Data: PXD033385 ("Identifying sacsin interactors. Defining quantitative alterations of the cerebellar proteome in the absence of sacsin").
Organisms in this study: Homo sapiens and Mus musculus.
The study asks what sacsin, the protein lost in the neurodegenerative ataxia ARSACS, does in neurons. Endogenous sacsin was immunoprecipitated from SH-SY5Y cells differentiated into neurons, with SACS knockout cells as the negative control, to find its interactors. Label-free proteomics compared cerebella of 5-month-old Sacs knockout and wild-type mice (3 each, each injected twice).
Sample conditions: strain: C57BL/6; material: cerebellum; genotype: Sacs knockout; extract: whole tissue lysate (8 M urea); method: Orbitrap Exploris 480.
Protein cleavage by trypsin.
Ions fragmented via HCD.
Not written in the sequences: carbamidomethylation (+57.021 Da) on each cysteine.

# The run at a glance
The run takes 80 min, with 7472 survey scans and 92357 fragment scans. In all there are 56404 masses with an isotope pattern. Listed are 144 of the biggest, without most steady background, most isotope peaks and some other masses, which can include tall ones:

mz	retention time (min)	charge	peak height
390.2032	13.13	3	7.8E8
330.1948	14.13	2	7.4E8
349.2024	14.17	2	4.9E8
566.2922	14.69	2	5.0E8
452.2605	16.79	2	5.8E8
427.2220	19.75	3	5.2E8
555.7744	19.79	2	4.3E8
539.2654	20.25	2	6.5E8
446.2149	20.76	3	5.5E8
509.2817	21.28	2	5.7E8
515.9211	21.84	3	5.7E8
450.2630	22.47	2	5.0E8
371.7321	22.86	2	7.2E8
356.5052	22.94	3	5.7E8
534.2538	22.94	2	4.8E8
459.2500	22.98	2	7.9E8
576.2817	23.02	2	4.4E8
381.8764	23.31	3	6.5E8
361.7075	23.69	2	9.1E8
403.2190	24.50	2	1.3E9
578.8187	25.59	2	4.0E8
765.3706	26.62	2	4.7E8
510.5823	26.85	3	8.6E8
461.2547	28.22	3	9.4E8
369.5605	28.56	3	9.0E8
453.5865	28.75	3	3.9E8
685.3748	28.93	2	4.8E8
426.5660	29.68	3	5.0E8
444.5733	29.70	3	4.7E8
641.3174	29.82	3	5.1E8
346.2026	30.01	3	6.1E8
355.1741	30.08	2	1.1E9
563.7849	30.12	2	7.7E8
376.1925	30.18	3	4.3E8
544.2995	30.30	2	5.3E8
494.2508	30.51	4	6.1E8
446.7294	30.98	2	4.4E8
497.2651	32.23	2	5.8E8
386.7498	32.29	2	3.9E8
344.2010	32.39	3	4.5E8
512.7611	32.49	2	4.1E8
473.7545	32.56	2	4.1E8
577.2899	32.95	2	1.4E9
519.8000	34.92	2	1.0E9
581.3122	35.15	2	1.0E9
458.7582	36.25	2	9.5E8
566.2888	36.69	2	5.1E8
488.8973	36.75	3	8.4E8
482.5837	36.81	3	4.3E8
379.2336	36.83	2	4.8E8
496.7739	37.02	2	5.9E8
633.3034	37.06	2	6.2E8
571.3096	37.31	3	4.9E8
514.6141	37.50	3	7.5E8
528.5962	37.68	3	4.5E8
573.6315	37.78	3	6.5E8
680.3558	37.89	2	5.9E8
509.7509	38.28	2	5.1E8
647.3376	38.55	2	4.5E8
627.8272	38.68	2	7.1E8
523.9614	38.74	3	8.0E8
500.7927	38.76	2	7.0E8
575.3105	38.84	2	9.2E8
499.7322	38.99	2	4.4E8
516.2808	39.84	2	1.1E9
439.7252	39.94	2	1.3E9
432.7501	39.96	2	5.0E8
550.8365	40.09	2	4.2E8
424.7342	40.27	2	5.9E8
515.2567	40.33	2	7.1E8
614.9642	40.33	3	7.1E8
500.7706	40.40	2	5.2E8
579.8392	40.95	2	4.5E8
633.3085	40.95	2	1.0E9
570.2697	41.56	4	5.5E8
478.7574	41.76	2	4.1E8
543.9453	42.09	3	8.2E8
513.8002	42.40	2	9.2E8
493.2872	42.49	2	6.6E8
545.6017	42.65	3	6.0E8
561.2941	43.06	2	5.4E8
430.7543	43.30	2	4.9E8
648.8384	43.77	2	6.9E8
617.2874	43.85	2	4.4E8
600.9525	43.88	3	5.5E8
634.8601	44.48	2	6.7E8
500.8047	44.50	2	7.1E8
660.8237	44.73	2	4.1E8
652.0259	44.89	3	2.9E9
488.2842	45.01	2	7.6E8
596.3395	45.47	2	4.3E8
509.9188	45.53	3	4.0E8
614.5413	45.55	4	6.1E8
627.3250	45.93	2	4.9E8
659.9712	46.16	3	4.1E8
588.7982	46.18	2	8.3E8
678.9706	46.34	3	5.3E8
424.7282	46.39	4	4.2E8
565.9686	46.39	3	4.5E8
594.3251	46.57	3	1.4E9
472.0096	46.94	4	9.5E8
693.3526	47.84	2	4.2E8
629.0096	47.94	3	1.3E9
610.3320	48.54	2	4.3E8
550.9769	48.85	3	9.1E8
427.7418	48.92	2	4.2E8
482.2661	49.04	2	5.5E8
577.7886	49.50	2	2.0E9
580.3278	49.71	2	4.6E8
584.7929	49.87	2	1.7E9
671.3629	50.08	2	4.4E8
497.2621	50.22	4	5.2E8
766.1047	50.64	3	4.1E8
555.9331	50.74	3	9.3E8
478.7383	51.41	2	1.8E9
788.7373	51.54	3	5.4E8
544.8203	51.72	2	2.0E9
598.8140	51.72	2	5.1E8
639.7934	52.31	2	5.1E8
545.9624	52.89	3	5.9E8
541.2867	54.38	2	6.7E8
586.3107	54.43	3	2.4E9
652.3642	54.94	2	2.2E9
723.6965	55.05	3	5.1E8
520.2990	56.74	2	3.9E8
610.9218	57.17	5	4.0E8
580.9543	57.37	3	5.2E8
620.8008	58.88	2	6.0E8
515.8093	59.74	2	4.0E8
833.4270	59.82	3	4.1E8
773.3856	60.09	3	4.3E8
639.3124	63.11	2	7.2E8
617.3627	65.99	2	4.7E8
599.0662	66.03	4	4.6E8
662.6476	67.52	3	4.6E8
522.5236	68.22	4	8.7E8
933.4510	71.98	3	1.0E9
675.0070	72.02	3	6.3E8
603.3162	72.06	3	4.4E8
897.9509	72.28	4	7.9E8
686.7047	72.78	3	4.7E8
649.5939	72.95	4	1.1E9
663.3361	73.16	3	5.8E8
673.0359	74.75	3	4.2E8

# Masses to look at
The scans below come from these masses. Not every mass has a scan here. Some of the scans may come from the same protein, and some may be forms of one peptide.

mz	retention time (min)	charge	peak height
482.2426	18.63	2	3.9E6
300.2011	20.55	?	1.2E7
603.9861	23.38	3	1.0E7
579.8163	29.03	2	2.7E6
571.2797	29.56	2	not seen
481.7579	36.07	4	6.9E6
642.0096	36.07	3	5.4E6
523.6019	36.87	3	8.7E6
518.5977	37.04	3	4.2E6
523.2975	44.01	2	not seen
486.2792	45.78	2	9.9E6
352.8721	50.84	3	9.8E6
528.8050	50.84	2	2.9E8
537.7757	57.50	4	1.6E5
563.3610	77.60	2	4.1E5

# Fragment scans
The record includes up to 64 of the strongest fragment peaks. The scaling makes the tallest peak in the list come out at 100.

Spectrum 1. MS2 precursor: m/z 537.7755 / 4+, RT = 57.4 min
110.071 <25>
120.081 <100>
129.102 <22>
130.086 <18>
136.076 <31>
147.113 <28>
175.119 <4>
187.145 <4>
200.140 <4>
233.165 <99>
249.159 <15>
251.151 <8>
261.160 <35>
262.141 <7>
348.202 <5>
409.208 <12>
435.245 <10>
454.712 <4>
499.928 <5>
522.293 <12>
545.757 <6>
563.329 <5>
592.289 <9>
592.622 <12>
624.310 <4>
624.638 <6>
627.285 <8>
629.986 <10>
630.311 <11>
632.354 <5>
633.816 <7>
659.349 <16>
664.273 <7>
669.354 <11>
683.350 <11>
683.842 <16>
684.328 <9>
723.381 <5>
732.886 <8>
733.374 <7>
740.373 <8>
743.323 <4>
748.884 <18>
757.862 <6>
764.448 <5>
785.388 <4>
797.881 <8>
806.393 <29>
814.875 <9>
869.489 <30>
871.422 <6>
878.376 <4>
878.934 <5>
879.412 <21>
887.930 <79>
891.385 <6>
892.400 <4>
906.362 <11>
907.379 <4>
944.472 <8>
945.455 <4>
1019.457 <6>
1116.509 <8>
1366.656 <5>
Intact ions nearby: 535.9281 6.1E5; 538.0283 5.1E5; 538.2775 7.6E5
Ion assignments: 147.113 y1 | 262.141 y2 | 409.208 y3 | 522.293 y4 | 659.349 y5 | 869.489 y7 | 435.245 y7^2+ | 748.884 y13^2+ | 806.393 y14^2+ | 887.930 y15^2+ | 592.289 y15^3+ | 944.472 y16^2+ | 629.986 y16^3+ | 261.160 b2 | 129.102 y1-H2O | 130.086 y1-NH3 | 740.373 y13-NH3^2+ | 797.881 y14-NH3^2+ | 879.412 y15-NH3^2+ | 233.165 a2 | 251.151 LH internal | 348.202 PLH internal | 723.381 PLHIFD internal | 110.071 immonium H | 120.081 immonium F | 136.076 immonium Y | 592.622 y15^3+ isotope
Potential peptides:
1. IFIYDGRGDNQPLHIFDK	confident, 99%
Protein: Peptidylprolyl isomerase domain and WD repeat-containing protein 1 (Ppwd1, Q8CEC6)

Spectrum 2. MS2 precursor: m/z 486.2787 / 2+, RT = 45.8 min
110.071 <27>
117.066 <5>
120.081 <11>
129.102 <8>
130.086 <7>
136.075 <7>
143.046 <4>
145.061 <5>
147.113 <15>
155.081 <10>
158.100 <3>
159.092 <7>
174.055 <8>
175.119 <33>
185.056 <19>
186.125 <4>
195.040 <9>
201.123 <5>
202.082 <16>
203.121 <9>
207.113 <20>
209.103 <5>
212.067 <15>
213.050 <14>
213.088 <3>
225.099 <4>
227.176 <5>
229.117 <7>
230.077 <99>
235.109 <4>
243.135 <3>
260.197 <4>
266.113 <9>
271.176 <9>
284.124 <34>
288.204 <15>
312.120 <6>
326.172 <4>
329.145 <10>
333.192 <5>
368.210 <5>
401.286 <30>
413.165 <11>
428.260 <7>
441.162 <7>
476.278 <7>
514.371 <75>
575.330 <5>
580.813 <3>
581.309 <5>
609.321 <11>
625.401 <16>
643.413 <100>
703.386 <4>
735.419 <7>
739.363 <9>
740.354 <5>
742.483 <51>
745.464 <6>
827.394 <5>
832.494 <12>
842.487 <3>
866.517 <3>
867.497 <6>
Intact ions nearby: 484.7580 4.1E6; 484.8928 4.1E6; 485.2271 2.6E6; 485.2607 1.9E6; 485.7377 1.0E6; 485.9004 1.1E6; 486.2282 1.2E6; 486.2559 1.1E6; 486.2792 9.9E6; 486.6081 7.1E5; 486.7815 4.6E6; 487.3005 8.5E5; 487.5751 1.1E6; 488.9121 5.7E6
Ion assignments: 175.119 y1 | 288.204 y2 | 401.286 y3 | 514.371 y4 | 643.413 y5 | 742.483 y6 | 230.077 b2 | 329.145 b3 | 271.176 y2-NH3 | 625.401 y5-H2O | 212.067 b2-H2O | 213.050 b2-NH3 | 312.120 b3-NH3 | 441.162 b4-NH3 | 202.082 a2 | 201.123 VE-CO internal | 227.176 LI internal | 229.117 VE internal | 243.135 EL internal
Potential peptides:
1. DNVELILR	confident, 99%
Protein: ARF GTPase-activating protein GIT2 (Git2, Q9JLQ2)

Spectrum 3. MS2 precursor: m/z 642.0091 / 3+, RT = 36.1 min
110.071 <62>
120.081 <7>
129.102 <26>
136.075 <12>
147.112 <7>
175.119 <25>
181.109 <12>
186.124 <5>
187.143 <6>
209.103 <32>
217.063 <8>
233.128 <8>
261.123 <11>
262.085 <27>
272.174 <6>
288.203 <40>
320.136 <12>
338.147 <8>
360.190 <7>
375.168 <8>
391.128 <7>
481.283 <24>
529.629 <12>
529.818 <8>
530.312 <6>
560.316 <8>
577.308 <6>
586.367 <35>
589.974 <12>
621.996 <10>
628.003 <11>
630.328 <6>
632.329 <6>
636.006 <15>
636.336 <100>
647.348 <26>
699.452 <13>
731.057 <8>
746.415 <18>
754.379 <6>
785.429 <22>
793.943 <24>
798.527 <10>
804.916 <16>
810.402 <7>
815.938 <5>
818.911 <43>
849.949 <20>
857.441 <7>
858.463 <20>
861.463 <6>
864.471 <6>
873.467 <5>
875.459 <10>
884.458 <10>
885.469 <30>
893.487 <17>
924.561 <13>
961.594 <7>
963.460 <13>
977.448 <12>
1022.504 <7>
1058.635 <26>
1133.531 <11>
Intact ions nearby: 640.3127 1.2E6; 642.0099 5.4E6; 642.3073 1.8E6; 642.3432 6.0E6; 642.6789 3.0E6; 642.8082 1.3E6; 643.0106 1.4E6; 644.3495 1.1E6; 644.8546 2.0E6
Ion assignments: 175.119 y1 | 288.203 y2 | 481.283 y7^2+ | 793.943 y13^2+ | 529.629 y13^3+ | 858.463 y14^2+ | 209.103 b2 | 338.147 b3 | 963.460 b9 | 818.911 b14^2+ | 875.459 b15^2+ | 785.429 y13-NH3^2+ | 849.949 y14-NH3^2+ | 885.469 y15-NH3^2+ | 320.136 b3-H2O | 810.402 b14-NH3^2+ | 181.109 a2 | 636.006 prec-H2O^3+ | 636.336 prec-NH3^3+ | 110.071 immonium H | 120.081 immonium F
Potential peptides:
1. HAEPSRVGELFQRELR	probable, 90%
Protein: Alpha-internexin (Ina, P46660)

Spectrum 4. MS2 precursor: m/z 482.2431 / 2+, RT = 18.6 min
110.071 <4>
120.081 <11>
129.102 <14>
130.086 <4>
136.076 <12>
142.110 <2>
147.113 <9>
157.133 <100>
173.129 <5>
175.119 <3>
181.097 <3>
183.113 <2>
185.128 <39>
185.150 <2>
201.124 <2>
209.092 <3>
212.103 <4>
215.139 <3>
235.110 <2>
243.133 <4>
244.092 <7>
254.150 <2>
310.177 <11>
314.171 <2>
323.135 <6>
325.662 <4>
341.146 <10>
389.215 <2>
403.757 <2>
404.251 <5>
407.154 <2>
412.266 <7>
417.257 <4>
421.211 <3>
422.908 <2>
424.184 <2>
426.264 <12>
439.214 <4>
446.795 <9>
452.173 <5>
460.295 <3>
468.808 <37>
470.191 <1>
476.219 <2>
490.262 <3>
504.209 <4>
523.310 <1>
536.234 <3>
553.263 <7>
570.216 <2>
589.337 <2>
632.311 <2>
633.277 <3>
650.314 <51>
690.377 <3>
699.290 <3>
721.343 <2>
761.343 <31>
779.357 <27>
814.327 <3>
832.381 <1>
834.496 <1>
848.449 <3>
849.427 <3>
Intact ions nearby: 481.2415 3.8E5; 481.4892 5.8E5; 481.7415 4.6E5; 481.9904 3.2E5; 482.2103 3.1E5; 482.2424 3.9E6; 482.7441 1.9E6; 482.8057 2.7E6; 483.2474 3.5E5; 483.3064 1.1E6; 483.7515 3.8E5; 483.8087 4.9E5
Ion assignments: 147.113 y1 | 310.177 y2 | 439.214 y3 | 553.263 y4 | 650.314 y5 | 325.662 y5^2+ | 779.357 y6 | 185.128 b2 | 314.171 b3 | 129.102 y1-H2O | 130.086 y1-NH3 | 421.211 y3-H2O | 536.234 y4-NH3 | 761.343 y6-H2O | 157.133 a2 | 212.103 PN internal | 215.139 IE-CO internal | 243.133 IE internal | 244.092 NE internal | 323.135 EPN-H2O internal | 341.146 EPN internal | 407.154 NEY internal | 470.191 EPNE internal | 504.209 PNEY internal | 136.076 immonium Y
Potential peptides:
1. AIEPNEYK	confident, 99%
Protein: Gamma-glutamylcyclotransferase (Ggct, Q9D7X8)

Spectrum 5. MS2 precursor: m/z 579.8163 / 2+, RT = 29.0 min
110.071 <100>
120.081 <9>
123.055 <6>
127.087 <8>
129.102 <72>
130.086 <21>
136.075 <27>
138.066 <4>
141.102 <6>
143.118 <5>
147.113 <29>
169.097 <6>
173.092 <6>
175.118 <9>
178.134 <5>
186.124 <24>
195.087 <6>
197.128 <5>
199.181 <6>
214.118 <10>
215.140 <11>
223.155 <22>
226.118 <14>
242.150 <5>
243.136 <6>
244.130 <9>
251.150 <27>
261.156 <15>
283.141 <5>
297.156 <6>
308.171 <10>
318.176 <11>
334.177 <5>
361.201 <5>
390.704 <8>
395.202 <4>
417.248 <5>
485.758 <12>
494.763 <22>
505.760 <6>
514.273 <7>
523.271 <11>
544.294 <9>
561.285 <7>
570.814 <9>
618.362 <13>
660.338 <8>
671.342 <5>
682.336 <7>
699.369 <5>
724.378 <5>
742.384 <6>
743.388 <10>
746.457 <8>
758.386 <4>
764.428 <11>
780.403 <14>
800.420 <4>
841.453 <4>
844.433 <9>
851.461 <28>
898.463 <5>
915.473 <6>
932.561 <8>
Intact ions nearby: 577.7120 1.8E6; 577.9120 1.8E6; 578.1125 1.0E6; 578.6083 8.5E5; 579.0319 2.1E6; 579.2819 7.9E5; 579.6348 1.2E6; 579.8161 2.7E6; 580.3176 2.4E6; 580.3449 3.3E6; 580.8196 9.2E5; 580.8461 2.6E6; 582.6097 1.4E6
Ion assignments: 147.113 y1 | 261.156 y2 | 318.176 y3 | 417.248 y4 | 764.428 y7 | 851.461 y8 | 494.763 y9^2+ | 523.271 y10^2+ | 308.171 b3 | 395.202 b4 | 742.384 b7 | 841.453 b8 | 129.102 y1-H2O | 130.086 y1-NH3 | 244.130 y2-NH3 | 485.758 y9-H2O^2+ | 514.273 y10-H2O^2+ | 724.378 b7-H2O | 143.118 a2 | 570.814 prec-H2O^2+ | 195.087 GH internal | 110.071 immonium H | 120.081 immonium F
Potential peptides:
1. LGHSFSLVGNK	confident, 99%
Protein: Host cell factor 1 (Hcfc1, Q61191)

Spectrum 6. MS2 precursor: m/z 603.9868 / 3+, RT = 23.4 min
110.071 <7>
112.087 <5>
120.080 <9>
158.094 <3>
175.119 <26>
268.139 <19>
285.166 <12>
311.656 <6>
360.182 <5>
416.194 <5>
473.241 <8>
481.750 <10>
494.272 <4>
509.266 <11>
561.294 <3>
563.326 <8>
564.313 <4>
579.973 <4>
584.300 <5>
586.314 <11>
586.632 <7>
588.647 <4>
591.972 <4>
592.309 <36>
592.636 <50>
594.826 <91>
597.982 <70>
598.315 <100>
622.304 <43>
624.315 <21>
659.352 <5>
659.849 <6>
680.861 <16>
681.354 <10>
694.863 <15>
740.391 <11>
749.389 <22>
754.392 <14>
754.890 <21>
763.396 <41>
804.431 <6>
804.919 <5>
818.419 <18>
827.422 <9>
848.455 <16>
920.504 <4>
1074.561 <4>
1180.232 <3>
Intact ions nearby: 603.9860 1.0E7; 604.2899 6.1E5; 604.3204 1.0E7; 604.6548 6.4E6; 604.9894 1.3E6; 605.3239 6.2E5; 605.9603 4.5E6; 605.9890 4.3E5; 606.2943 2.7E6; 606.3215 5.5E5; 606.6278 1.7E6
Ion assignments: 175.119 y1 | 563.326 y4 | 749.389 y6 | 848.455 y7 | 594.826 y10^2+ | 659.352 y11^2+ | 694.863 y12^2+ | 763.396 y13^2+ | 509.266 y13^3+ | 285.166 b2 | 622.304 b5 | 311.656 b5^2+ | 360.182 b6^2+ | 481.750 b8^2+ | 624.315 b11^2+ | 680.861 b12^2+ | 754.392 b13^2+ | 818.419 b14^2+ | 158.094 y1-NH3 | 494.272 y8-NH3^2+ | 1074.561 y9-NH3 | 586.314 y10-NH3^2+ | 754.890 y13-NH3^2+ | 268.139 b2-NH3 | 473.241 b8-NH3^2+ | 597.982 prec-H2O^3+ | 598.315 prec-NH3^3+ | 110.071 immonium H | 112.087 immonium R-NH3 | 120.080 immonium F | 659.849 y11^2+ isotope
Potential peptides:
1. QRHAEPSRVGELFQR	confident, 99%
Protein: Alpha-internexin (Ina, P46660)

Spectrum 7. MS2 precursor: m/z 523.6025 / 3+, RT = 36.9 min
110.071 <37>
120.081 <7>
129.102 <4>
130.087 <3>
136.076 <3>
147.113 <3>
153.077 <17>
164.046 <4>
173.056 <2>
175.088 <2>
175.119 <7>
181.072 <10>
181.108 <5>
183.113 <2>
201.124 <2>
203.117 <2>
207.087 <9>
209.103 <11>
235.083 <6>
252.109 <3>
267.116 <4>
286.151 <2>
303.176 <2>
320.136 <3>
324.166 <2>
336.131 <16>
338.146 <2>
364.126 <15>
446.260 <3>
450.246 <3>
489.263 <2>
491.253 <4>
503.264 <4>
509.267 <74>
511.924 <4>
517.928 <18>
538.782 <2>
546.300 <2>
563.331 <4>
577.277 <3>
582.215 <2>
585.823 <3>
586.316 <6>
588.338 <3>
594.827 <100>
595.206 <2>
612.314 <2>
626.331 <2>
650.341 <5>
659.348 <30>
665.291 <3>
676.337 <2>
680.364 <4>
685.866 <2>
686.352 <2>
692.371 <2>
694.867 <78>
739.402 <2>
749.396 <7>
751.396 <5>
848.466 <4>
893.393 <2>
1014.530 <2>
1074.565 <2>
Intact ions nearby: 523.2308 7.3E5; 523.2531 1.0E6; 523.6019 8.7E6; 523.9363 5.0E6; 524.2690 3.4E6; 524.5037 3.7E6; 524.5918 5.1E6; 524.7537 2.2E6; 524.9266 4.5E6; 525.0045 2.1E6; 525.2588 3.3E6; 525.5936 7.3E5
Against scan 6, this peptide measures about 241.15 Da lighter. The peaks in common include that scan's y1, y4, y6, y7, y10^2+, y11^2+ and y12^2+.
Ion assignments: 175.119 y1 | 303.176 y2 | 450.246 y3 | 563.331 y4 | 692.371 y5 | 749.396 y6 | 848.466 y7 | 546.300 y9^2+ | 594.827 y10^2+ | 659.348 y11^2+ | 694.867 y12^2+ | 181.072 b1 | 252.109 b2 | 286.151 y2-NH3 | 1074.565 y9-NH3 | 585.823 y10-H2O^2+ | 586.316 y10-NH3^2+ | 650.341 y11-H2O^2+ | 685.866 y12-H2O^2+ | 686.352 y12-NH3^2+ | 153.077 a1 | 517.928 prec-NH3^3+ | 110.071 immonium H | 120.081 immonium F
Potential peptides:
1. [Carbamyl]-HAEPSRVGELFQR	likely, 80%
Protein: Alpha-internexin (Ina, P46660), if the peptide is right

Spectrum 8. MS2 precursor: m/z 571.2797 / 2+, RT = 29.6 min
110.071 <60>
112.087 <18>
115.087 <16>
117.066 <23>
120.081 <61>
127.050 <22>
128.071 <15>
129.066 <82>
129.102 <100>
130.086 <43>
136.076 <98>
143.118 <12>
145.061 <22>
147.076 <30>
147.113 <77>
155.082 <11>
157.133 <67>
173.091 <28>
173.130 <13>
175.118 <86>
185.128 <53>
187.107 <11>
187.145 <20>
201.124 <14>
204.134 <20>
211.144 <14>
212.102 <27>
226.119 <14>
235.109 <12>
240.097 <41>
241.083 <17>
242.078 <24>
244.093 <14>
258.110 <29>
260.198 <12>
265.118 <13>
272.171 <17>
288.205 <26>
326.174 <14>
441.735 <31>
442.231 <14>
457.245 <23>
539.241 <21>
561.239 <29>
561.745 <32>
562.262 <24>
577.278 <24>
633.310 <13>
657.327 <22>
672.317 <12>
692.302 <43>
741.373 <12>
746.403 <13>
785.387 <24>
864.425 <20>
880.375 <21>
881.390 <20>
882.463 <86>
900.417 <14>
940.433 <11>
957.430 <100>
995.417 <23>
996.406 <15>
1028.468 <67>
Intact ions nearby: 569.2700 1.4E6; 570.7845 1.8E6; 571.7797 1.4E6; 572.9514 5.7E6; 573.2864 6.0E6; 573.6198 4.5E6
Ion assignments: 147.113 y1 | 457.245 y3 | 657.327 y5 | 785.387 y6 | 900.417 y7 | 957.430 y8 | 1028.468 y9 | 185.128 b2 | 129.102 y1-H2O | 130.086 y1-NH3 | 539.241 b6-NH3 | 157.133 a2 | 244.093 AGD internal | 120.081 immonium F | 136.076 immonium Y
Potential peptides:
1. LAGDQAEFYK	confident, 99%
Protein: Mitochondrial inner membrane protein OXA1L (Oxa1l, Q8BGA9)

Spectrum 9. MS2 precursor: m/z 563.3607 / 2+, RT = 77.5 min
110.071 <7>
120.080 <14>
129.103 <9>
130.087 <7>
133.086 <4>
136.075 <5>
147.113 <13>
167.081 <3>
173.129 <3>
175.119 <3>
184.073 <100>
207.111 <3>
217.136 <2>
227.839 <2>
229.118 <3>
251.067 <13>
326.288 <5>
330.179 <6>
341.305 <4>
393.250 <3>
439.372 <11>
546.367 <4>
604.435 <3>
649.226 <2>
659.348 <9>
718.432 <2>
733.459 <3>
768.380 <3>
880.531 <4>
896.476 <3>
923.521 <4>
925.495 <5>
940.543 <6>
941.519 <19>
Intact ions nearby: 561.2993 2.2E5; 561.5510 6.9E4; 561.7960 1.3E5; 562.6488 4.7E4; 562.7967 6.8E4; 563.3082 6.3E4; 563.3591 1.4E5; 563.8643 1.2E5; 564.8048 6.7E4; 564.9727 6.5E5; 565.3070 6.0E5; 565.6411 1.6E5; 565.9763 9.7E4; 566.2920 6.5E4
Ion assignments: nothing assigned
Potential peptides: unassigned

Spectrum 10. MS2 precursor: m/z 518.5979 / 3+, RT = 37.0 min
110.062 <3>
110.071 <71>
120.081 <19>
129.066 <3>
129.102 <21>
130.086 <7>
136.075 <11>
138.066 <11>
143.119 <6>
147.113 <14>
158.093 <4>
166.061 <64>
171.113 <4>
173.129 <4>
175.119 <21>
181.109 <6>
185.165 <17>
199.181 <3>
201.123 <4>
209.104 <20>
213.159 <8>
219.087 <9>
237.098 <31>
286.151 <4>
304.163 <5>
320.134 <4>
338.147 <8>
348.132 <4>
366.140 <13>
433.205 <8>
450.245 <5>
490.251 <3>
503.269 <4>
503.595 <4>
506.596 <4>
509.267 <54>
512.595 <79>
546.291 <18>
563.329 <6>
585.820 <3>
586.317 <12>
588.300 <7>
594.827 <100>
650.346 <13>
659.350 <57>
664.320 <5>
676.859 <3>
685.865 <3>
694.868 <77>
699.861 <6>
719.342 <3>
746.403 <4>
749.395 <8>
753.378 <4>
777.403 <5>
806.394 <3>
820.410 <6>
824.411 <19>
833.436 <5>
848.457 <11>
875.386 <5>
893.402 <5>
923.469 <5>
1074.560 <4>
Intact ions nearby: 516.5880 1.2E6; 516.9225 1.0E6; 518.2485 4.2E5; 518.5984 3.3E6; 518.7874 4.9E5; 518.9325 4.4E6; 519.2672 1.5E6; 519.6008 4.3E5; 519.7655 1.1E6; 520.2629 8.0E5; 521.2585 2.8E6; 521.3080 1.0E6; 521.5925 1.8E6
Compared with scan 6, the neutral mass is about 256.17 Da lighter. Shared peaks include that scan's y1, y4, y6, y7, y10^2+, y11^2+ and y12^2+. Moved by the same mass: scan 6's b5 to 366.140 (b3 here).
Ion assignments: 175.119 y1 | 450.245 y3 | 563.329 y4 | 749.395 y6 | 848.457 y7 | 594.827 y10^2+ | 659.350 y11^2+ | 694.868 y12^2+ | 166.061 b1 | 237.098 b2 | 366.140 b3 | 158.093 y1-NH3 | 286.151 y2-NH3 | 1074.560 y9-NH3 | 585.820 y10-H2O^2+ | 586.317 y10-NH3^2+ | 650.346 y11-H2O^2+ | 685.865 y12-H2O^2+ | 219.087 b2-H2O | 348.132 b3-H2O | 138.066 a1 | 209.104 a2 | 338.147 a3 | 512.595 prec-H2O^3+ | 110.071 immonium H | 120.081 immonium F
Potential peptides:
1. [Formyl]-HAEPSRVGELFQR	likely, 75%
Protein: Alpha-internexin (Ina, P46660), if the peptide is right

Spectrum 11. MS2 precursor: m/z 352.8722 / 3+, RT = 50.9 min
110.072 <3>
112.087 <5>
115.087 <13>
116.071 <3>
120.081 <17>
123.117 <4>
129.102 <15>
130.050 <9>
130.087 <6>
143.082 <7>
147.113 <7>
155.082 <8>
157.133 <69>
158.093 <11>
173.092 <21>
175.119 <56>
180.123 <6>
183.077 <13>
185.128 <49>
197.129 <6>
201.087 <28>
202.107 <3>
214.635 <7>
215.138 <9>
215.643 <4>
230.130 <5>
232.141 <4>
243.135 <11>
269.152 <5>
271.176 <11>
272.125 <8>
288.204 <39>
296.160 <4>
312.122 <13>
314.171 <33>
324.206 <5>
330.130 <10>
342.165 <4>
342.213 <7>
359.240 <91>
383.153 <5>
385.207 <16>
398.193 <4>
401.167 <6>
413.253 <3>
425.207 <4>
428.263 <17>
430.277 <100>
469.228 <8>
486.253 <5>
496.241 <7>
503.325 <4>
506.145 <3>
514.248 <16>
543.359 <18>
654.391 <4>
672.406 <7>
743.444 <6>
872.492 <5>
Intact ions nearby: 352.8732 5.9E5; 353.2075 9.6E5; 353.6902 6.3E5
Ion assignments: 175.119 y1 | 288.204 y2 | 359.240 y3 | 180.123 y3^2+ | 430.277 y4 | 215.643 y4^2+ | 543.359 y5 | 672.406 y6 | 743.444 y7 | 872.492 y8 | 185.128 b2 | 314.171 b3 | 385.207 b4 | 514.248 b5 | 158.093 y1-NH3 | 271.176 y2-NH3 | 342.213 y3-NH3 | 413.253 y4-NH3 | 654.391 y6-H2O | 296.160 b3-H2O | 496.241 b5-H2O | 157.133 a2 | 486.253 a5 | 115.087 AA-CO internal | 143.082 AA internal | 173.092 EA-CO internal | 183.077 EA-H2O internal | 201.087 EA internal | 215.138 LE-CO internal | 243.135 LE internal | 330.130 EAE internal | 112.087 immonium R-NH3
Potential peptides:
1. ALEAELAALR	confident, 99%
Protein: Alpha-internexin (Ina, P46660)

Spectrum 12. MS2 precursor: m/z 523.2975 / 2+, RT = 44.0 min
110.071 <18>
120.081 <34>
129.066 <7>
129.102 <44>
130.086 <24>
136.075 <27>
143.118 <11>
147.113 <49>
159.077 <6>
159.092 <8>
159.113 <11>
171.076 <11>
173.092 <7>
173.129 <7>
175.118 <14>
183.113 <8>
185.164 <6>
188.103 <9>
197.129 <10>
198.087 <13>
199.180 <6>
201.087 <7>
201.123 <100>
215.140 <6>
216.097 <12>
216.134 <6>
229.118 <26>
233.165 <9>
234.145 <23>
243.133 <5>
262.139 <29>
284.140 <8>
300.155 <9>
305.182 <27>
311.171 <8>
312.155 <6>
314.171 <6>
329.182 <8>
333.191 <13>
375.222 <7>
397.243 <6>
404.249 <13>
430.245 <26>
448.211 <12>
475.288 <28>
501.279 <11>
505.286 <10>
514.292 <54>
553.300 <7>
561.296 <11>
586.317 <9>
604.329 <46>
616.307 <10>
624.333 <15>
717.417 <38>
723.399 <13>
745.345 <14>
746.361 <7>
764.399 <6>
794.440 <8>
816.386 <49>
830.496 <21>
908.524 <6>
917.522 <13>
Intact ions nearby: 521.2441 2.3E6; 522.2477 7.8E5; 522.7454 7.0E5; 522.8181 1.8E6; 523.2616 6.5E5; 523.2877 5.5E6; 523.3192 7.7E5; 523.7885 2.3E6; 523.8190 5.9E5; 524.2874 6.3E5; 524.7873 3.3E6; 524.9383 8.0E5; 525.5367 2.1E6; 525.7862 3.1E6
Ion assignments: 147.113 y1 | 234.145 y2 | 305.182 y3 | 404.249 y4 | 475.288 y5 | 604.329 y6 | 717.417 y7 | 830.496 y8 | 917.522 y9 | 216.097 b2 | 329.182 b3 | 129.102 y1-H2O | 130.086 y1-NH3 | 216.134 y2-H2O | 586.317 y6-H2O | 198.087 b2-H2O | 311.171 b3-H2O | 312.155 b3-NH3 | 553.300 b5-H2O | 624.333 b6-H2O | 723.399 b7-H2O | 794.440 b8-H2O | 188.103 a2 | 514.292 prec-H2O^2+ | 159.077 AS internal | 173.092 EA-CO internal | 173.129 SL-CO internal | 183.113 SL-H2O internal | 201.087 EA internal | 201.123 SL internal | 215.140 LE-CO internal | 243.133 LE internal | 314.171 LEA internal
Potential peptides:
1. QSLLEAVASK	confident, 99%
Protein: Trafficking protein particle complex subunit 12 (Trappc12, Q8K2L8)
Another precursor seems to contribute: DLAEDAPWK [z=2] - 229.118 b2 | 300.155 b3 | 333.191 y2 | 430.245 y3 | 501.279 y4 | 616.307 y5 | 816.386 y7

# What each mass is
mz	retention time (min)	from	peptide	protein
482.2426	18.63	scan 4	AIEPNEYK	Ggct
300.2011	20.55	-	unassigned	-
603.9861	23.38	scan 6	QRHAEPSRVGELFQR	Ina
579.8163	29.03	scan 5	LGHSFSLVGNK	Hcfc1
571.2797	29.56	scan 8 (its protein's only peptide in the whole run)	LAGDQAEFYK	Oxa1l (rests on one peptide)
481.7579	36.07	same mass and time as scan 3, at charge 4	HAEPSRVGELFQRELR	Ina
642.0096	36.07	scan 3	HAEPSRVGELFQRELR	Ina
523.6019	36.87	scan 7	[Carbamyl]-HAEPSRVGELFQR (uncertain)	Ina, if the peptide is right
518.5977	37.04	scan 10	[Formyl]-HAEPSRVGELFQR (uncertain)	Ina, if the peptide is right
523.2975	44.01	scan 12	QSLLEAVASK	Trappc12
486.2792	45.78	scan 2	DNVELILR	Git2
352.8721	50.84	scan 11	ALEAELAALR	Ina
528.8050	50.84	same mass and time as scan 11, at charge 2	ALEAELAALR	Ina
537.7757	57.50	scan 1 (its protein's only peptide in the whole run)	IFIYDGRGDNQPLHIFDK	Ppwd1 (rests on one peptide)
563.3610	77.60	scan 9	unassigned	-

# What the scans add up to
- Scans 3, 6 and 11: 3 peptides of Alpha-internexin (Ina, P46660). These scans cover residues 121-148 of its 501 residues. Scans 7 and 10 may belong here too.